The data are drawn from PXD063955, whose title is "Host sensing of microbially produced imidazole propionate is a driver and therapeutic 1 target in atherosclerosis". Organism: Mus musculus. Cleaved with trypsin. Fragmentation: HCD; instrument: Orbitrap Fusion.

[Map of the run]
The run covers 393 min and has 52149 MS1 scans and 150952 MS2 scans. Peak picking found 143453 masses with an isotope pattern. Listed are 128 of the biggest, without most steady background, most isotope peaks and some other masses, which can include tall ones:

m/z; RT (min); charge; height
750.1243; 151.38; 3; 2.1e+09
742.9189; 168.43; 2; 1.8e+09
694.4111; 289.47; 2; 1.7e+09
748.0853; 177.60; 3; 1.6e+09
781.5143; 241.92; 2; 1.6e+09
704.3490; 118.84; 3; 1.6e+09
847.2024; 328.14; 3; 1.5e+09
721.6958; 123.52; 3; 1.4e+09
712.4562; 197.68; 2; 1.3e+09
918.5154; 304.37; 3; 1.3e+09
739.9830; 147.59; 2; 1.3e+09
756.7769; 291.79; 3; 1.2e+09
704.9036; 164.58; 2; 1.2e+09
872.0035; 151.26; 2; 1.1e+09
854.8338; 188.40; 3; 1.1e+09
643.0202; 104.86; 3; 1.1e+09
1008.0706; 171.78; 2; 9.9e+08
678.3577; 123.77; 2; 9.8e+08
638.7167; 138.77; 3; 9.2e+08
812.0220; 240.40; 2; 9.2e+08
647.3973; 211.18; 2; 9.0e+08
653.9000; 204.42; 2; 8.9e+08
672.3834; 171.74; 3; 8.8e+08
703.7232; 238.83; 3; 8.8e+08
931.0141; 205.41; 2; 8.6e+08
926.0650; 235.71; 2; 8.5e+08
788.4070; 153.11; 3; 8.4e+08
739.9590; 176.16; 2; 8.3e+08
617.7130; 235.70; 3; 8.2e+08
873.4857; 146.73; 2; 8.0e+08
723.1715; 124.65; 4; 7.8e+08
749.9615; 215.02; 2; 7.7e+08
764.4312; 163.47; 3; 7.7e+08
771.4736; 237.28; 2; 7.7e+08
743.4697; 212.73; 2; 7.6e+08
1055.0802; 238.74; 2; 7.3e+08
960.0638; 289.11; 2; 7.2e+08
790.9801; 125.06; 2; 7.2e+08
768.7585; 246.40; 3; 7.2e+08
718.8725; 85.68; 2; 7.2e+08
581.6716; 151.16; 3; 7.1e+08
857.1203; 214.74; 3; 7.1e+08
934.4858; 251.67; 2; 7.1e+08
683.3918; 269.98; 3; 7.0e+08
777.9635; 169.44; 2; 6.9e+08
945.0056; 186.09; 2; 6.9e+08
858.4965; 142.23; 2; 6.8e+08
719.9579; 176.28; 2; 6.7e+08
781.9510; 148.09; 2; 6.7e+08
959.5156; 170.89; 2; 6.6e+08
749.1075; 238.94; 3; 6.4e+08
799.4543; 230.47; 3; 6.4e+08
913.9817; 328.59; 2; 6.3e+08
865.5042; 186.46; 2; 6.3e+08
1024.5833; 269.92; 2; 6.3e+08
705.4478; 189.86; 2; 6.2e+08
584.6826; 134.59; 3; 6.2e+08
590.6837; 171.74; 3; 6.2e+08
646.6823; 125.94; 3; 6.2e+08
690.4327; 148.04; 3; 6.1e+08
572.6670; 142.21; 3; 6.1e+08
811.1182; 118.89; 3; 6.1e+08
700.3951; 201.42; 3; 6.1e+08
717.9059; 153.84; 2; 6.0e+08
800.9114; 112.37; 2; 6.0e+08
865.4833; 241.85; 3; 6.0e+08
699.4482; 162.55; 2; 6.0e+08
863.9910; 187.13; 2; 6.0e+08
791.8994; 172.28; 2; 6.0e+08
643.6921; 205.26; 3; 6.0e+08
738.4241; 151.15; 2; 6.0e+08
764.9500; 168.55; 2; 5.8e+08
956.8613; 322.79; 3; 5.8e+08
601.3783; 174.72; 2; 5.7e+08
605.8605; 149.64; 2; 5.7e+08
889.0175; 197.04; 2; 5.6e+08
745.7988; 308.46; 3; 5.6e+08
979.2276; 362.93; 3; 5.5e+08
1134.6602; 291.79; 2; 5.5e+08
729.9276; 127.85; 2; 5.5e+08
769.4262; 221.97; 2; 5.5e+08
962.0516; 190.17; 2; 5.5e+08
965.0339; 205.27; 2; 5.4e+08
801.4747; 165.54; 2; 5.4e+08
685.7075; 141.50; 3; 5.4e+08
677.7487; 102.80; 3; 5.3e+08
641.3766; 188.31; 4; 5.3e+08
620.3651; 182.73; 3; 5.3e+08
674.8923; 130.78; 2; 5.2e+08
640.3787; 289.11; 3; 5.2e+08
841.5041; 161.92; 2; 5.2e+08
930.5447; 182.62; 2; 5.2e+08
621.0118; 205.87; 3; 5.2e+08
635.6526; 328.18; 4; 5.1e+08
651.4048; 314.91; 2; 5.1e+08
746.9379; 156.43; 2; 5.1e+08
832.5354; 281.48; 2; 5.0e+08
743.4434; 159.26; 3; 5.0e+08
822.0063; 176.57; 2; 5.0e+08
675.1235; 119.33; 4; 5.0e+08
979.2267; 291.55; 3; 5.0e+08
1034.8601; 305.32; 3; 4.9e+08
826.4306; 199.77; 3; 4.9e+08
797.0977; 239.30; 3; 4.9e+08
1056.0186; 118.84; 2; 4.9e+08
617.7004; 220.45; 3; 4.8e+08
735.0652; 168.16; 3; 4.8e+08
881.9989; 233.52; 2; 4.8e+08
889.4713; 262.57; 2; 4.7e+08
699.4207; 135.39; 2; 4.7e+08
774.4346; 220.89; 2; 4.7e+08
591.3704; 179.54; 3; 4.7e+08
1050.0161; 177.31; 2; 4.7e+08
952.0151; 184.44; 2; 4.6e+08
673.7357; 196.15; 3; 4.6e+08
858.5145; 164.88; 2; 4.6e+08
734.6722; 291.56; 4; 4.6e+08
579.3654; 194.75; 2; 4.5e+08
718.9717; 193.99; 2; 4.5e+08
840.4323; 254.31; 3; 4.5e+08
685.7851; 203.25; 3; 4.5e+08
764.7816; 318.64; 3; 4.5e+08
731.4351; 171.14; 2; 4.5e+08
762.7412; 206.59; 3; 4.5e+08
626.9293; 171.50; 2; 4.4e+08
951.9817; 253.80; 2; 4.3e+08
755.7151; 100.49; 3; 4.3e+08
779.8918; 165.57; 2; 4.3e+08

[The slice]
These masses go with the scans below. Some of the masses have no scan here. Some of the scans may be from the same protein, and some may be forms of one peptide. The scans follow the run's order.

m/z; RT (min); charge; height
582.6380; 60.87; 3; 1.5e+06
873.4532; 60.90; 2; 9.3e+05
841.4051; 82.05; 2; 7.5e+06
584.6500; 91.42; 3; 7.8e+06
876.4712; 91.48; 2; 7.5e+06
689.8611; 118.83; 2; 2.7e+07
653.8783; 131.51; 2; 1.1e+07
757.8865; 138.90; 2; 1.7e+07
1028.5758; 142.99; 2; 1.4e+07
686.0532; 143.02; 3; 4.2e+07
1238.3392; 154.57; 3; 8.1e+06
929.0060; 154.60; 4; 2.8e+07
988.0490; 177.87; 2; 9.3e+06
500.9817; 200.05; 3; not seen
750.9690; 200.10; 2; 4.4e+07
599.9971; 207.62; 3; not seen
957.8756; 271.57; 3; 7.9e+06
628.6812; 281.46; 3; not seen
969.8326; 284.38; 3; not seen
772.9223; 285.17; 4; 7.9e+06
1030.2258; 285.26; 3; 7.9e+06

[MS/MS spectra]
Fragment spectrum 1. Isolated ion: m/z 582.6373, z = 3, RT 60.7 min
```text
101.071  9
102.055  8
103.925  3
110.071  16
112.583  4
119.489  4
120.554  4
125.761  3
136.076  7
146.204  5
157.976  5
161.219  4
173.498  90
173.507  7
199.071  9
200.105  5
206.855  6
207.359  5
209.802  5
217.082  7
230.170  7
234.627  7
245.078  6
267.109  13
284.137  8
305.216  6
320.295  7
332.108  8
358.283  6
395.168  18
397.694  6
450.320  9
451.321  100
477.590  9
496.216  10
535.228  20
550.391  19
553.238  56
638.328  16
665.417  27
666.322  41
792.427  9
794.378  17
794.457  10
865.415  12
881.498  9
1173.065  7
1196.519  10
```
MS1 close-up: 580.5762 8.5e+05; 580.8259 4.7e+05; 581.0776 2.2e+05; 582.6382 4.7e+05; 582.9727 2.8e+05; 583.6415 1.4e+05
Shortlist:
* [Acetyl]-SHQTGIQASEDVK[TMTpro] (firm)
From: Twinfilin-1 (Twf1, Q91YR1)
Marked peaks: 451.321 y1 | 550.391 y2 | 665.417 y3 | 794.457 y4 | 881.498 y5 | 267.109 b2 | 395.168 b3 | 496.216 b4 | 553.238 b5 | 666.322 b6 | 794.378 b7 | 397.694 b7^2+ | 865.415 b8 | 1196.519 b11 | 535.228 b5-H2O | 102.055 a1 | 638.328 a6 | 199.071 int(SE-H2O) | 200.105 int(QA) | 217.082 int(SE) | 245.078 int(ED) | 332.108 int(SED) | 101.071 immonium Q | 110.071 immonium H | 305.216 whole tag

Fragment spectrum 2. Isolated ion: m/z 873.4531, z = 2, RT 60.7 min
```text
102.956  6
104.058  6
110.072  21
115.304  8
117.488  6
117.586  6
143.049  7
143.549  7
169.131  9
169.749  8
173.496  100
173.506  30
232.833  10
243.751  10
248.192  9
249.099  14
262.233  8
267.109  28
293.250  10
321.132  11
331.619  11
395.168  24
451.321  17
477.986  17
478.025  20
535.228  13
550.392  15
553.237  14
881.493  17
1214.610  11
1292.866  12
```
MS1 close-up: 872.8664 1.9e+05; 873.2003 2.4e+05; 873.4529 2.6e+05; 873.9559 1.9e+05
Same neutral mass as scan 1, at another charge and at about the same time. Shared peaks include that scan's b2, b3, b5, y1, y2 and y5.
Shortlist:
* [Acetyl]-SHQTGIQASEDVK[TMTpro] (firm)
From: Twinfilin-1 (Twf1, Q91YR1)
Marked peaks: 451.321 y1 | 550.392 y2 | 881.493 y5 | 267.109 b2 | 395.168 b3 | 553.237 b5 | 249.099 b2-H2O | 535.228 b5-H2O | 110.072 immonium H

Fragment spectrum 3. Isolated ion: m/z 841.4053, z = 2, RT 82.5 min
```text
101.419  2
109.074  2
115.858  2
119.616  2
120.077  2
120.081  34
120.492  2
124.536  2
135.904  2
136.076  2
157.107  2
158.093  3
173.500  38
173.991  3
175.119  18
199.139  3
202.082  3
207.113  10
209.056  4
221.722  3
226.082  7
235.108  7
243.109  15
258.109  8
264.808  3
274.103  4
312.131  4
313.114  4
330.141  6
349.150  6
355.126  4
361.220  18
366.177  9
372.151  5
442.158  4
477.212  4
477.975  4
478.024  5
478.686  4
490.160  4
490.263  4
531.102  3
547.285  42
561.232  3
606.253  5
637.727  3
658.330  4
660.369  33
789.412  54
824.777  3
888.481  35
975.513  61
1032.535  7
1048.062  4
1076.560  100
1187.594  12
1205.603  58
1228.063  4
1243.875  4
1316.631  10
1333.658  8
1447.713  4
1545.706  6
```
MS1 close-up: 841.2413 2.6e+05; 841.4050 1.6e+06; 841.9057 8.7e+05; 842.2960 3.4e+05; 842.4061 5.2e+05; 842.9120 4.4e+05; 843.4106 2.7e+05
Shortlist: no peptide assigned

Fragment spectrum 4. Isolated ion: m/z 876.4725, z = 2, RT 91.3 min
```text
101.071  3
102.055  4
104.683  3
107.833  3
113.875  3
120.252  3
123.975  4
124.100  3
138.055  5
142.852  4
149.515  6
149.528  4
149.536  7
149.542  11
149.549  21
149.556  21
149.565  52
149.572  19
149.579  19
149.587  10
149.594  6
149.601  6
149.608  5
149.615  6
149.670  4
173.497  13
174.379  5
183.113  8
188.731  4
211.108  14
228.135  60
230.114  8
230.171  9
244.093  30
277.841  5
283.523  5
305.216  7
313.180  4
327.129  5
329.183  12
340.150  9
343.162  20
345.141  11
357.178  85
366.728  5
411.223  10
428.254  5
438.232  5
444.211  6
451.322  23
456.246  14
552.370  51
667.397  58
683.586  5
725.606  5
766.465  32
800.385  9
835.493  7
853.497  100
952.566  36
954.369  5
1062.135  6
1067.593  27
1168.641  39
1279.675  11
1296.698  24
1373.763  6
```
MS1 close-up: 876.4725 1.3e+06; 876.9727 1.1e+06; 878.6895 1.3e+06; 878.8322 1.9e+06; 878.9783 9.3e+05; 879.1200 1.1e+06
Shortlist:
* INEVQTDVSVDTK[TMTpro] (firm)
From: Twinfilin-1 (Twf1, Q91YR1)
Marked peaks: 451.322 y1 | 552.370 y2 | 667.397 y3 | 766.465 y4 | 853.497 y5 | 952.566 y6 | 1067.593 y7 | 1168.641 y8 | 1296.698 y9 | 228.135 b2 | 357.178 b3 | 456.246 b4 | 800.385 b7 | 835.493 y5-H2O | 1279.675 y9-NH3 | 211.108 b2-NH3 | 340.150 b3-NH3 | 438.232 b4-H2O | 329.183 a3 | 428.254 a4 | 230.114 int(QT) | 244.093 int(NE) | 327.129 int(QTD-H2O) | 343.162 int(NEV) | 345.141 int(QTD) | 444.211 int(VQTD) | 101.071 immonium Q | 102.055 immonium E | 305.216 whole tag

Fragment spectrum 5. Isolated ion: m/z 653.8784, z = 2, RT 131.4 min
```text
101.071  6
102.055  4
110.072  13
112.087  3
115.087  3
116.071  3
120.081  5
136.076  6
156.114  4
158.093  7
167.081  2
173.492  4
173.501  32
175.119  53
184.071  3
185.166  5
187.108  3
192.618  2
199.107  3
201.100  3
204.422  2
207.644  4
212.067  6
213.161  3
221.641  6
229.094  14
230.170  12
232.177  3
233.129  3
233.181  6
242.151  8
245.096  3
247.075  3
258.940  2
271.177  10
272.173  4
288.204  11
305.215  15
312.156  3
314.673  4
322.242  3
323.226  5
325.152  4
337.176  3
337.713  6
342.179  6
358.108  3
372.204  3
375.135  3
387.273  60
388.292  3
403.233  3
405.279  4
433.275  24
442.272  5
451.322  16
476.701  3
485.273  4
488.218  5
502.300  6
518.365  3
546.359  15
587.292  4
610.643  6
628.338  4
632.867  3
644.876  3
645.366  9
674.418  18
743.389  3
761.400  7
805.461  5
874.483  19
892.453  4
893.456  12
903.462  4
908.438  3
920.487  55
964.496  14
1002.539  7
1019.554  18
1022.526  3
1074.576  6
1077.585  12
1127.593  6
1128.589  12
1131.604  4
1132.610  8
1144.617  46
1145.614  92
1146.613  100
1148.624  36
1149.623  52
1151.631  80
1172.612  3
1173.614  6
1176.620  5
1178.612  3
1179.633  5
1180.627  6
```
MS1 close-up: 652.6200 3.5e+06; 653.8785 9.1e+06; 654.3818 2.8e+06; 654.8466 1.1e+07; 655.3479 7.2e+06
Shortlist:
* [TMTpro]-QLQMDVIR (firm)
From: Twinfilin-1 (Twf1, Q91YR1)
Marked peaks: 175.119 y1 | 288.204 y2 | 387.273 y3 | 502.300 y4 | 761.400 y6 | 874.483 y7 | 433.275 b1 | 546.359 b2 | 674.418 b3 | 805.461 b4 | 920.487 b5 | 1019.554 b6 | 158.093 y1-NH3 | 271.177 y2-NH3 | 485.273 y4-NH3 | 743.389 y6-H2O | 903.462 b5-NH3 | 405.279 a1 | 518.365 a2 | 644.876 precursor-H2O^2+ | 645.366 precursor-NH3^2+ | 375.135 int(QMD) | 488.218 int(LQMD) | 101.071 immonium Q | 112.087 immonium R-NH3 | 305.215 whole tag

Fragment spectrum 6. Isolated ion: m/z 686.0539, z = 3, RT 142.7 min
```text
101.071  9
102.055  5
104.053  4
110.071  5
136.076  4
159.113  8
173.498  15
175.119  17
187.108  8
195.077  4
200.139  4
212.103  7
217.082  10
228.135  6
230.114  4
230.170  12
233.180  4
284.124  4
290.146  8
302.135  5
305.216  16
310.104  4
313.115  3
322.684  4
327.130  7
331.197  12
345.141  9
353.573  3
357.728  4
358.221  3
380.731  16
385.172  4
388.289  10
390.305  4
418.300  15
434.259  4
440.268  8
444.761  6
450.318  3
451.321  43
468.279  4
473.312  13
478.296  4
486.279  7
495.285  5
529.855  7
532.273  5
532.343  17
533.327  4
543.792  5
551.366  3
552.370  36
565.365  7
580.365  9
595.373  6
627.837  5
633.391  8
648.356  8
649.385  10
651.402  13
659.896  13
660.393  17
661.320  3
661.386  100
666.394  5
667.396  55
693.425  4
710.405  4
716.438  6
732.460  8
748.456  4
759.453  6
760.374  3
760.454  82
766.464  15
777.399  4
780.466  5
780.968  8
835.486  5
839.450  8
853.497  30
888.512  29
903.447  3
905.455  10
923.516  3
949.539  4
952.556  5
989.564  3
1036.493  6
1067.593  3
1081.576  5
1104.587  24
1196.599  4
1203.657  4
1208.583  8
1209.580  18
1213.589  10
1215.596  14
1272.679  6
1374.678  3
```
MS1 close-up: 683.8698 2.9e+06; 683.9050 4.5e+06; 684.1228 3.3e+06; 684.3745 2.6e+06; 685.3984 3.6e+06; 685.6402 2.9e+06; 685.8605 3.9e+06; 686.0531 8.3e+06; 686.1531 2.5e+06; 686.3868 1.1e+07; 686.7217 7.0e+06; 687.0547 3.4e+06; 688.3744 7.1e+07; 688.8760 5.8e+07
Against scan 4, the neutral mass is about 304.21 Da heavier. Shared peaks include that scan's y1, y2, y3, y4, y5 and y7. Moved by the same mass: scan 4's b2 to 532.343, b3 to 661.386, b4 to 760.454, b7 to 1104.587.
Shortlist:
* [TMTpro]-INEVQTDVSVDTK[TMTpro] (firm)
From: Twinfilin-1 (Twf1, Q91YR1)
Marked peaks: 451.321 y1 | 552.370 y2 | 667.396 y3 | 766.464 y4 | 853.497 y5 | 1067.593 y7 | 418.300 b1 | 532.343 b2 | 661.386 b3 | 760.454 b4 | 888.512 b5 | 989.564 b6 | 1104.587 b7 | 1203.657 b8 | 649.385 y3-H2O | 748.456 y4-H2O | 835.486 y5-H2O | 1272.679 b9-H2O | 390.305 a1 | 633.391 a3 | 732.460 a4 | 159.113 int(VS-CO) | 187.108 int(VS) | 200.139 int(VQ-CO) | 212.103 int(QT-H2O) | 217.082 int(TD) | 228.135 int(VQ) | 230.114 int(QT) | 284.124 int(DVS-H2O) | 302.135 int(DVS) | 327.130 int(QTD-H2O) | 345.141 int(QTD) | 101.071 immonium Q | 102.055 immonium E | 305.216 whole tag
Another precursor seems to contribute: [TMTpro]-EVDEQMLNVQNK[TMTpro]/3 at m/z 685.71, with 533.327 b2 | 565.365 y2 | 648.356 b3 | 693.425 y3 | 777.399 b4 | 905.455 b5 | 1036.493 b6

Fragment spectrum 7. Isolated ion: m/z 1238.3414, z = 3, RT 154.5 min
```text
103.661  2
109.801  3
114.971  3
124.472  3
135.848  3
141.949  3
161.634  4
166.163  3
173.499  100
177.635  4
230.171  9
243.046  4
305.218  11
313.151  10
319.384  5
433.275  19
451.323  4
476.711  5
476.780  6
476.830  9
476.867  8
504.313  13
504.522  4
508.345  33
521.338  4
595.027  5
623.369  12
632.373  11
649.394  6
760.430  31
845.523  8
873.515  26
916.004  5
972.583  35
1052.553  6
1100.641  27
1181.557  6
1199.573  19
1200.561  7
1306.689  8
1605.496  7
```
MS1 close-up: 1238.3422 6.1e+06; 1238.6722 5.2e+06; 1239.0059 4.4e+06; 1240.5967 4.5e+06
Shortlist:
* [TMTpro]-QAQQIVQPQSPVAVSQSK[TMTpro]PGC[Carbamidomethyl]FDN[Deamidated]GK[TMTpro] picked at isotope +1 (good)
From: Fibronectin (Fn1, P11276)
Marked peaks: 451.323 y1 | 508.345 y2 | 623.369 y3 | 1199.573 y8 | 1052.553 y14^2+ | 1306.689 y19^2+ | 433.275 b1 | 504.313 b2 | 632.373 b3 | 760.430 b4 | 873.515 b5 | 972.583 b6 | 1100.641 b7 | 1181.557 y8-H2O | 845.523 a5 | 313.151 int(PQS) | 305.218 whole tag

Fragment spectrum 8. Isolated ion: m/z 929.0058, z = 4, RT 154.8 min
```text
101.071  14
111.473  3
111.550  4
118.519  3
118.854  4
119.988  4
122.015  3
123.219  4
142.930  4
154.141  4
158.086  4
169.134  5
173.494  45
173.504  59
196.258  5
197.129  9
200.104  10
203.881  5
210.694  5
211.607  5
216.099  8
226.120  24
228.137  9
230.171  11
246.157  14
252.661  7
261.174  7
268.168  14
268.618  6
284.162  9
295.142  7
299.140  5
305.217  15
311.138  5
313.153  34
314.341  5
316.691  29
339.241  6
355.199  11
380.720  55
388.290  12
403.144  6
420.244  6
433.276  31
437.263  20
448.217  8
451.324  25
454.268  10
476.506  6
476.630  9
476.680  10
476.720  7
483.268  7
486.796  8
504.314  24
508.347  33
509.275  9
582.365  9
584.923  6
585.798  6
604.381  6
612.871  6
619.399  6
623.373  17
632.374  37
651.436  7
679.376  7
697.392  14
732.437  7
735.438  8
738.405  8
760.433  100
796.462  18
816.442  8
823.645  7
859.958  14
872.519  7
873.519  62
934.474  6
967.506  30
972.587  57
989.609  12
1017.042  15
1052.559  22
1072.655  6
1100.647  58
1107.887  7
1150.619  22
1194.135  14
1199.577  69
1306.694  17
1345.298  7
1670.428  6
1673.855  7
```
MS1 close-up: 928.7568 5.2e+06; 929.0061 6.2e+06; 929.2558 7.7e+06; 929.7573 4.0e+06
Shortlist:
* [TMTpro]-QAQQIVQPQSPVAVSQSK[TMTpro]PGC[Carbamidomethyl]FDN[Deamidated]GK[TMTpro] picked at isotope +1 (good)
From: Fibronectin (Fn1, P11276)
Marked peaks: 451.324 y1 | 508.347 y2 | 623.373 y3 | 738.405 y4 | 1199.577 y8 | 816.442 y9^2+ | 859.958 y10^2+ | 967.506 y12^2+ | 1017.042 y13^2+ | 1052.559 y14^2+ | 1150.619 y16^2+ | 1194.135 y17^2+ | 1306.694 y19^2+ | 433.276 b1 | 504.314 b2 | 632.374 b3 | 760.433 b4 | 873.519 b5 | 972.587 b6 | 1100.647 b7 | 604.381 a3 | 732.437 a4 | 1072.655 a7 | 169.134 int(PV-CO) | 197.129 int(PV) | 200.104 int(AQ) | 216.099 int(QS) | 226.120 int(QP) | 228.137 int(VQ) | 268.168 int(PVA) | 284.162 int(SPV) | 295.142 int(PQS-H2O) | 313.153 int(PQS) | 355.199 int(SPVA) | 454.268 int(PVAVS) | 509.275 int(PQSPV) | 735.438 int(SQSK[TMTpro]) | 101.071 immonium Q | 305.217 whole tag

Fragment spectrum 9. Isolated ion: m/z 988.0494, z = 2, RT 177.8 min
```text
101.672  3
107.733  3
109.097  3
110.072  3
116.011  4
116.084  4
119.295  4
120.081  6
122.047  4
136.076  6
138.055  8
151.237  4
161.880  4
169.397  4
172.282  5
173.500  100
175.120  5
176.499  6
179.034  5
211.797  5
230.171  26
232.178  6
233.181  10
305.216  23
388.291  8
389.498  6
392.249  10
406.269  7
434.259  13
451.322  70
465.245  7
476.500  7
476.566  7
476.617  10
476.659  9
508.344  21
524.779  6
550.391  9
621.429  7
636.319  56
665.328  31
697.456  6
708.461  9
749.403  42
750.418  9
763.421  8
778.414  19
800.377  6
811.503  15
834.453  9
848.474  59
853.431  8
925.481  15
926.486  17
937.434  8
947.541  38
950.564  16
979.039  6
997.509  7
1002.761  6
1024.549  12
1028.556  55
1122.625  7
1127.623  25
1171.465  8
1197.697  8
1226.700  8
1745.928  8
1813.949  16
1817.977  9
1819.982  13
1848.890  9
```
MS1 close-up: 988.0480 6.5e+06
Shortlist:
* [TMTpro]-SEDIVVGC[Carbamidomethyl]GGFVK[TMTpro] (firm)
From: BOS complex subunit NOMO1 (Nomo1, Q6GQT9)
Marked peaks: 451.322 y1 | 550.391 y2 | 697.456 y3 | 811.503 y5 | 1028.556 y7 | 1127.623 y8 | 1226.700 y9 | 392.249 b1 | 636.319 b3 | 749.403 b4 | 848.474 b5 | 947.541 b6 | 979.039 precursor-H2O^2+ | 120.081 immonium F | 305.216 whole tag

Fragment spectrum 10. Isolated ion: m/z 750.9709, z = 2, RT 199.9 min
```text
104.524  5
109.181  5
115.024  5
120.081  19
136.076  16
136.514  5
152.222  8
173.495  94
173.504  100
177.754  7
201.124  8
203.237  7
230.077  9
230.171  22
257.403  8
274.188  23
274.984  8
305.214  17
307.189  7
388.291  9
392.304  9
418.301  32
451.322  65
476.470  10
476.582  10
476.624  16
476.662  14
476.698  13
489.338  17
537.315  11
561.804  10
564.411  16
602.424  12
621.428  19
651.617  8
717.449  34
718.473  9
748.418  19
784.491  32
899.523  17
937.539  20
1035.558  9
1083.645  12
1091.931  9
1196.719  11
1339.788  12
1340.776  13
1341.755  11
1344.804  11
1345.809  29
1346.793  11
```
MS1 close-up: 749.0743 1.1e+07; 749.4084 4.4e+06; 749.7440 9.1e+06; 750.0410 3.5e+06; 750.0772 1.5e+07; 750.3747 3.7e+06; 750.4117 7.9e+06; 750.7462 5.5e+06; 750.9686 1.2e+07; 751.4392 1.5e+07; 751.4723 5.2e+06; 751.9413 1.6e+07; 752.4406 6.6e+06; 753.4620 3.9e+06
Shortlist:
* [TMTpro]-LALDYGIK[TMTpro] (fair)
* [TMTpro]-LAIDYGIK[TMTpro] (speculative)
From: Ras-related protein Rab-8A (Rab8a, P55258) (or a close relative)
Marked peaks (best match): 451.322 y1 | 564.411 y2 | 621.428 y3 | 784.491 y4 | 899.523 y5 | 1083.645 y7 | 418.301 b1 | 489.338 b2 | 602.424 b3 | 717.449 b4 | 937.539 b6 | 136.076 immonium Y | 305.214 whole tag

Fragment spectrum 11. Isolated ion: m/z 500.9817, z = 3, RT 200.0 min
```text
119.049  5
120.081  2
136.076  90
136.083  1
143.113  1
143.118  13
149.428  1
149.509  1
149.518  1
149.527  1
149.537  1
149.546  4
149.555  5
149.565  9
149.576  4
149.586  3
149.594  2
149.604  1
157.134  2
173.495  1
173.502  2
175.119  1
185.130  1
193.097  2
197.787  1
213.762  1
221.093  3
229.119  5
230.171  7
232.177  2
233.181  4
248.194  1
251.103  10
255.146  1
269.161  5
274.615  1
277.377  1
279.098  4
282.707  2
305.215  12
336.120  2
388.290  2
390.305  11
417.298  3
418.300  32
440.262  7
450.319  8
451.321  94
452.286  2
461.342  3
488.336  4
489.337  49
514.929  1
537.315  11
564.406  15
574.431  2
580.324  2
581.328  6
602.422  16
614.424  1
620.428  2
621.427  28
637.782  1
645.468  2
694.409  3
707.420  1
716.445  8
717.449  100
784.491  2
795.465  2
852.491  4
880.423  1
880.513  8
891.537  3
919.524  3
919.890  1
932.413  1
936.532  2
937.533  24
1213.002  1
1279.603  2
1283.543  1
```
Shortlist:
* [TMTpro]-LALDYGIK[TMTpro] (fair)
* [TMTpro]-LAIDYGIK[TMTpro] (speculative)
From: Ras-related protein Rab-8A (Rab8a, P55258) (or a close relative)
Marked peaks (best match): 451.321 y1 | 564.406 y2 | 282.707 y2^2+ | 621.427 y3 | 784.491 y4 | 418.300 b1 | 489.337 b2 | 602.422 b3 | 717.449 b4 | 880.513 b5 | 937.533 b6 | 919.524 b6-H2O | 390.305 a1 | 461.342 a2 | 574.431 a3 | 157.134 int(AL-CO) | 185.130 int(AL) | 193.097 int(YG-CO) | 221.093 int(YG) | 229.119 int(LD) | 251.103 int(DY-CO) | 279.098 int(DY) | 336.120 int(DYG) | 136.076 immonium Y | 305.215 whole tag

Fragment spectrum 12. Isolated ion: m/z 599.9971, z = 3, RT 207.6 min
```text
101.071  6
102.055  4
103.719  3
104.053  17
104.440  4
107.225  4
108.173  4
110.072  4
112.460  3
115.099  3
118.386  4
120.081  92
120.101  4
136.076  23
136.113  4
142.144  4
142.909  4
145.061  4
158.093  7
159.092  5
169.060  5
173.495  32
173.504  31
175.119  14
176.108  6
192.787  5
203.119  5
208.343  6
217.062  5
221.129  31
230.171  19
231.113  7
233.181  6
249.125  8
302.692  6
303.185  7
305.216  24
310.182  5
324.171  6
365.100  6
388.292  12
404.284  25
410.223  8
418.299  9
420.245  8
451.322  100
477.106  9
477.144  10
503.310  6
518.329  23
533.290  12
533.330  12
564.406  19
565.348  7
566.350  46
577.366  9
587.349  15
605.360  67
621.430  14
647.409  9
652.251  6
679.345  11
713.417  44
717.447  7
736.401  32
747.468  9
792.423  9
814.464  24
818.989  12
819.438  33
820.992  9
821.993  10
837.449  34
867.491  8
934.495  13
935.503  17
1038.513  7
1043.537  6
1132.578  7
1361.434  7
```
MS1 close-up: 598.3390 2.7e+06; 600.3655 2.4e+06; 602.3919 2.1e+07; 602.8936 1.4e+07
Shortlist:
* [TMTpro]-VNSMTFTFDK[TMTpro] (firm)
From: BOS complex subunit NOMO1 (Nomo1, Q6GQT9)
Marked peaks: 451.322 y1 | 566.350 y2 | 713.417 y3 | 814.464 y4 | 404.284 b1 | 518.329 b2 | 605.360 b3 | 736.401 b4 | 837.449 b5 | 587.349 b3-H2O | 819.438 b5-H2O | 577.366 a3 | 221.129 int(TF-CO) | 231.113 int(TF-H2O) | 249.125 int(TF) | 104.053 immonium M | 120.081 immonium F | 305.216 whole tag

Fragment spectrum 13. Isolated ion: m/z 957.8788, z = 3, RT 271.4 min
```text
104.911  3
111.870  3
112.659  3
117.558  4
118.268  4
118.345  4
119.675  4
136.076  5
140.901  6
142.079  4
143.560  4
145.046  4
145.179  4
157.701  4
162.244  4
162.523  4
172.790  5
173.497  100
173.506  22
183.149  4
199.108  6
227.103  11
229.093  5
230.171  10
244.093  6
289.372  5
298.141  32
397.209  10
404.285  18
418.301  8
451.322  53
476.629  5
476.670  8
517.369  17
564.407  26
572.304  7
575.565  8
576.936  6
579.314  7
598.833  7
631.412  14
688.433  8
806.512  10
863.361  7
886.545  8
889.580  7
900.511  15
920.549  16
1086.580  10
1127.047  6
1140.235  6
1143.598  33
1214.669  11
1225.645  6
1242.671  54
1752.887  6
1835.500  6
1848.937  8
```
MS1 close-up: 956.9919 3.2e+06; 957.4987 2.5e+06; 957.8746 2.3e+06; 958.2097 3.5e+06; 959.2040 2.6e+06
Shortlist:
* [TMTpro]-VLNGPDGEGVPEAVVTLNNQIK[TMTpro] (firm)
From: BOS complex subunit NOMO1 (Nomo1, Q6GQT9)
Marked peaks: 451.322 y1 | 564.407 y2 | 806.512 y4 | 920.549 y5 | 404.285 b1 | 517.369 b2 | 631.412 b3 | 688.433 b4 | 900.511 b6 | 1086.580 b8 | 1143.598 b9 | 1242.671 b10 | 1225.645 b10-NH3 | 1214.669 a10 | 199.108 int(PE-CO) | 227.103 int(PE) | 229.093 int(NN) | 244.093 int(GEG) | 298.141 int(PEA) | 397.209 int(VPEA)

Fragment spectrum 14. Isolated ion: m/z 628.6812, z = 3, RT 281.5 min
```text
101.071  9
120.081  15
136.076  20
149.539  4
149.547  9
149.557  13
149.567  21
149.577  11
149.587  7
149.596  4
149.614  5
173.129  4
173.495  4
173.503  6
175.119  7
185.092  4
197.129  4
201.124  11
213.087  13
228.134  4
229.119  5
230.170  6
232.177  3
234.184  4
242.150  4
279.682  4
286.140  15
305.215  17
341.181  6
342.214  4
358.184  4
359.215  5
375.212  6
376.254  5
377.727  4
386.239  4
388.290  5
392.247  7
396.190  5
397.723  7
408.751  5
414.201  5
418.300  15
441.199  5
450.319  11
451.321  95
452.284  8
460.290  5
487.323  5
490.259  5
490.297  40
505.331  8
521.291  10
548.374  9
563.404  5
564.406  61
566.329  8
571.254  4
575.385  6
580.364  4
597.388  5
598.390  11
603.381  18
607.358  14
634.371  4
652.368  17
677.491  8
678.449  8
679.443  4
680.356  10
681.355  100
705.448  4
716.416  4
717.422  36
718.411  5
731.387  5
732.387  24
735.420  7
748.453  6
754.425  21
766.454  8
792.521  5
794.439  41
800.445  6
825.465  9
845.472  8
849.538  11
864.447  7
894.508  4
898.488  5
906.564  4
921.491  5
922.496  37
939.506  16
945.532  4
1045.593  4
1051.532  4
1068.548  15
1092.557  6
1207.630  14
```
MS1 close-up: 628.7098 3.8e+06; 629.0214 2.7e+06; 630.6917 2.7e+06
Shortlist:
* [TMTpro]-ANINVENAFFTLAR (firm)
From: Ras-related protein Rab-8A (Rab8a, P55258)
Marked peaks: 175.119 y1 | 460.290 y4 | 607.358 y5 | 754.425 y6 | 825.465 y7 | 939.506 y8 | 1068.548 y9 | 376.254 b1 | 490.297 b2 | 603.381 b3 | 717.422 b4 | 945.532 b6 | 342.214 y3-NH3 | 921.491 y8-H2O | 1051.532 y9-NH3 | 575.385 a3 | 396.190 int(FFT) | 414.201 int(VENA) | 120.081 immonium F | 305.215 whole tag

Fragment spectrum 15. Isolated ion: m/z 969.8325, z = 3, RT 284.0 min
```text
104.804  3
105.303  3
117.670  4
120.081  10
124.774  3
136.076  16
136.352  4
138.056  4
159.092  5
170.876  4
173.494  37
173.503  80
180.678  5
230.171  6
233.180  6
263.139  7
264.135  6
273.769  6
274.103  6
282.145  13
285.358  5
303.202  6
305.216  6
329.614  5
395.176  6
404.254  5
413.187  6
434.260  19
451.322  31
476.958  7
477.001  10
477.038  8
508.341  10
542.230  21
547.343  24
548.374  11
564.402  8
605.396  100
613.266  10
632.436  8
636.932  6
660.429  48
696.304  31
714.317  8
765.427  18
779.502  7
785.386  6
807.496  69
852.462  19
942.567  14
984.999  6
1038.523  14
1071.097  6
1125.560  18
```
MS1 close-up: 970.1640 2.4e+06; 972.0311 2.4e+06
Shortlist:
* [TMTpro]-ELLFYPPSMEATVSGESC[Carbamidomethyl]PGK[TMTpro] (firm)
From: BOS complex subunit NOMO1 (Nomo1, Q6GQT9)
Marked peaks: 451.322 y1 | 508.341 y2 | 605.396 y3 | 303.202 y3^2+ | 765.427 y4 | 852.462 y5 | 1038.523 y7 | 1125.560 y8 | 434.260 b1 | 547.343 b2 | 660.429 b3 | 807.496 b4 | 632.436 a3 | 779.502 a4 | 264.135 int(PPS-H2O) | 274.103 int(SGE) | 282.145 int(PPS) | 413.187 int(PPSM) | 542.230 int(PPSME) | 613.266 int(PPSMEA) | 120.081 immonium F | 136.076 immonium Y | 305.216 whole tag

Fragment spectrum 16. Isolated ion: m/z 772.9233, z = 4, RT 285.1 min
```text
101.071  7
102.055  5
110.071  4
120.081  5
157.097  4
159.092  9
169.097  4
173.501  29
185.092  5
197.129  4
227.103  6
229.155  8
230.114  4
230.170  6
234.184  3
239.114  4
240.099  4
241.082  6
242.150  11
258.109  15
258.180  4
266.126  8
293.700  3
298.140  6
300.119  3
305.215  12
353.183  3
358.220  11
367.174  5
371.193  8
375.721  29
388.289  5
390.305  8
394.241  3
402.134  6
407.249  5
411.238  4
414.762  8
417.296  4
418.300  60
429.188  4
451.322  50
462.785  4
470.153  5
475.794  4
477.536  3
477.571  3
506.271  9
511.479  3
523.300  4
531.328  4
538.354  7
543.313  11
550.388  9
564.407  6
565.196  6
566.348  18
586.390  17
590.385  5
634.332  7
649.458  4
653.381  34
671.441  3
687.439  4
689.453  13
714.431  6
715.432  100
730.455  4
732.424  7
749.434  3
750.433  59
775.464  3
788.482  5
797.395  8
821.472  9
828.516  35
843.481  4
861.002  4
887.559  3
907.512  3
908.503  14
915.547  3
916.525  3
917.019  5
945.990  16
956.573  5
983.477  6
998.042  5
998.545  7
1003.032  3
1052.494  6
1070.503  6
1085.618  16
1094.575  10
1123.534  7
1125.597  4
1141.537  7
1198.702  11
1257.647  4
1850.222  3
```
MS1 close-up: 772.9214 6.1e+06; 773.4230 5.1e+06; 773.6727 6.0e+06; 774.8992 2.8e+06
Shortlist:
* [TMTpro]-LPAELQELPGLTHQYWSAPSDK[TMTpro] (firm)
From: DNA repair nuclease/redox regulator APEX1 (Apex1, P28352)
Marked peaks: 451.322 y1 | 566.348 y2 | 653.381 y3 | 750.433 y4 | 375.721 y4^2+ | 821.472 y5 | 411.238 y5^2+ | 908.503 y6 | 1094.575 y7 | 1257.647 y8 | 945.990 y14^2+ | 418.300 b1 | 586.390 b3 | 715.432 b4 | 828.516 b5 | 956.573 b6 | 1085.618 b7 | 1198.702 b8 | 916.525 b14^2+ | 998.042 b15^2+ | 732.424 y4-H2O | 843.481 b13-H2O^2+ | 907.512 b14-H2O^2+ | 1125.597 b17-H2O^2+ | 390.305 a1 | 687.439 a4 | 157.097 int(PS-CO) | 169.097 int(PA) | 185.092 int(PS) | 230.114 int(QE-CO) | 239.114 int(TH) | 240.099 int(QE-H2O) | 242.150 int(LQ) | 258.109 int(QE) | 266.126 int(HQ) | 298.140 int(PAE) | 300.119 int(PSD) | 353.183 int(ELQ-H2O) | 367.174 int(THQ) | 371.193 int(ELQ) | 429.188 int(HQY) | 506.271 int(PGLTH) | 634.332 int(PGLTHQ) | 101.071 immonium Q | 102.055 immonium E | 110.071 immonium H | 159.092 immonium W | 305.215 whole tag | 917.019 b14^2+ 13C | 998.545 b15^2+ 13C

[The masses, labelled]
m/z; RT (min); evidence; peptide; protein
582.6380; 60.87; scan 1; [Acetyl]-SHQTGIQASEDVK[TMTpro]; Twf1
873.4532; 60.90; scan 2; [Acetyl]-SHQTGIQASEDVK[TMTpro]; Twf1
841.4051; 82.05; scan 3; unassigned; -
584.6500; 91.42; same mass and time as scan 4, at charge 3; INEVQTDVSVDTK[TMTpro]; Twf1
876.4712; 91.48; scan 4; INEVQTDVSVDTK[TMTpro]; Twf1
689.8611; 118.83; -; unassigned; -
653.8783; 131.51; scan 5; [TMTpro]-QLQMDVIR; Twf1
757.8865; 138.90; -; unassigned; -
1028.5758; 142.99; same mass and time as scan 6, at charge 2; [TMTpro]-INEVQTDVSVDTK[TMTpro]; Twf1
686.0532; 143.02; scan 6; [TMTpro]-INEVQTDVSVDTK[TMTpro]; Twf1
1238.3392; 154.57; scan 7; [TMTpro]-QAQQIVQPQSPVAVSQSK[TMTpro]PGC[Carbamidomethyl]FDN[Deamidated]GK[TMTpro] picked at isotope +1; Fn1
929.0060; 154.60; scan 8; [TMTpro]-QAQQIVQPQSPVAVSQSK[TMTpro]PGC[Carbamidomethyl]FDN[Deamidated]GK[TMTpro] picked at isotope +1; Fn1
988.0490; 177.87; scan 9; [TMTpro]-SEDIVVGC[Carbamidomethyl]GGFVK[TMTpro]; Nomo1
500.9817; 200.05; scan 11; [TMTpro]-LALDYGIK[TMTpro] (I or L uncertain); Rab8a (or a close relative)
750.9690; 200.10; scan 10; [TMTpro]-LALDYGIK[TMTpro] (I or L uncertain); Rab8a (or a close relative)
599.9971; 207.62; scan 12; [TMTpro]-VNSMTFTFDK[TMTpro]; Nomo1
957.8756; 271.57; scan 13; [TMTpro]-VLNGPDGEGVPEAVVTLNNQIK[TMTpro]; Nomo1
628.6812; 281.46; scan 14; [TMTpro]-ANINVENAFFTLAR; Rab8a
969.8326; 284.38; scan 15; [TMTpro]-ELLFYPPSMEATVSGESC[Carbamidomethyl]PGK[TMTpro]; Nomo1
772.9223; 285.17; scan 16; [TMTpro]-LPAELQELPGLTHQYWSAPSDK[TMTpro]; Apex1
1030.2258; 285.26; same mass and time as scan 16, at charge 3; [TMTpro]-LPAELQELPGLTHQYWSAPSDK[TMTpro]; Apex1

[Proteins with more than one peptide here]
- Scans 1, 2, 4, 5 and 6: 3 peptides of Twinfilin-1 (Twf1, Q91YR1). These scans cover residues 2-14, 159-171 and 286-293 of its 350 residues.
- Scans 9, 12, 13 and 15: 4 peptides of BOS complex subunit NOMO1 (Nomo1, Q6GQT9). These scans cover residues 24-36, 327-348, 532-541 and 763-783 of its 1214 residues.
- Scans 10, 11 and 14: 2 peptides of Ras-related protein Rab-8A (Rab8a, P55258). These scans cover residues 139-146 and 154-167 of its 207 residues. 1 of the peptides could also come from a close relative.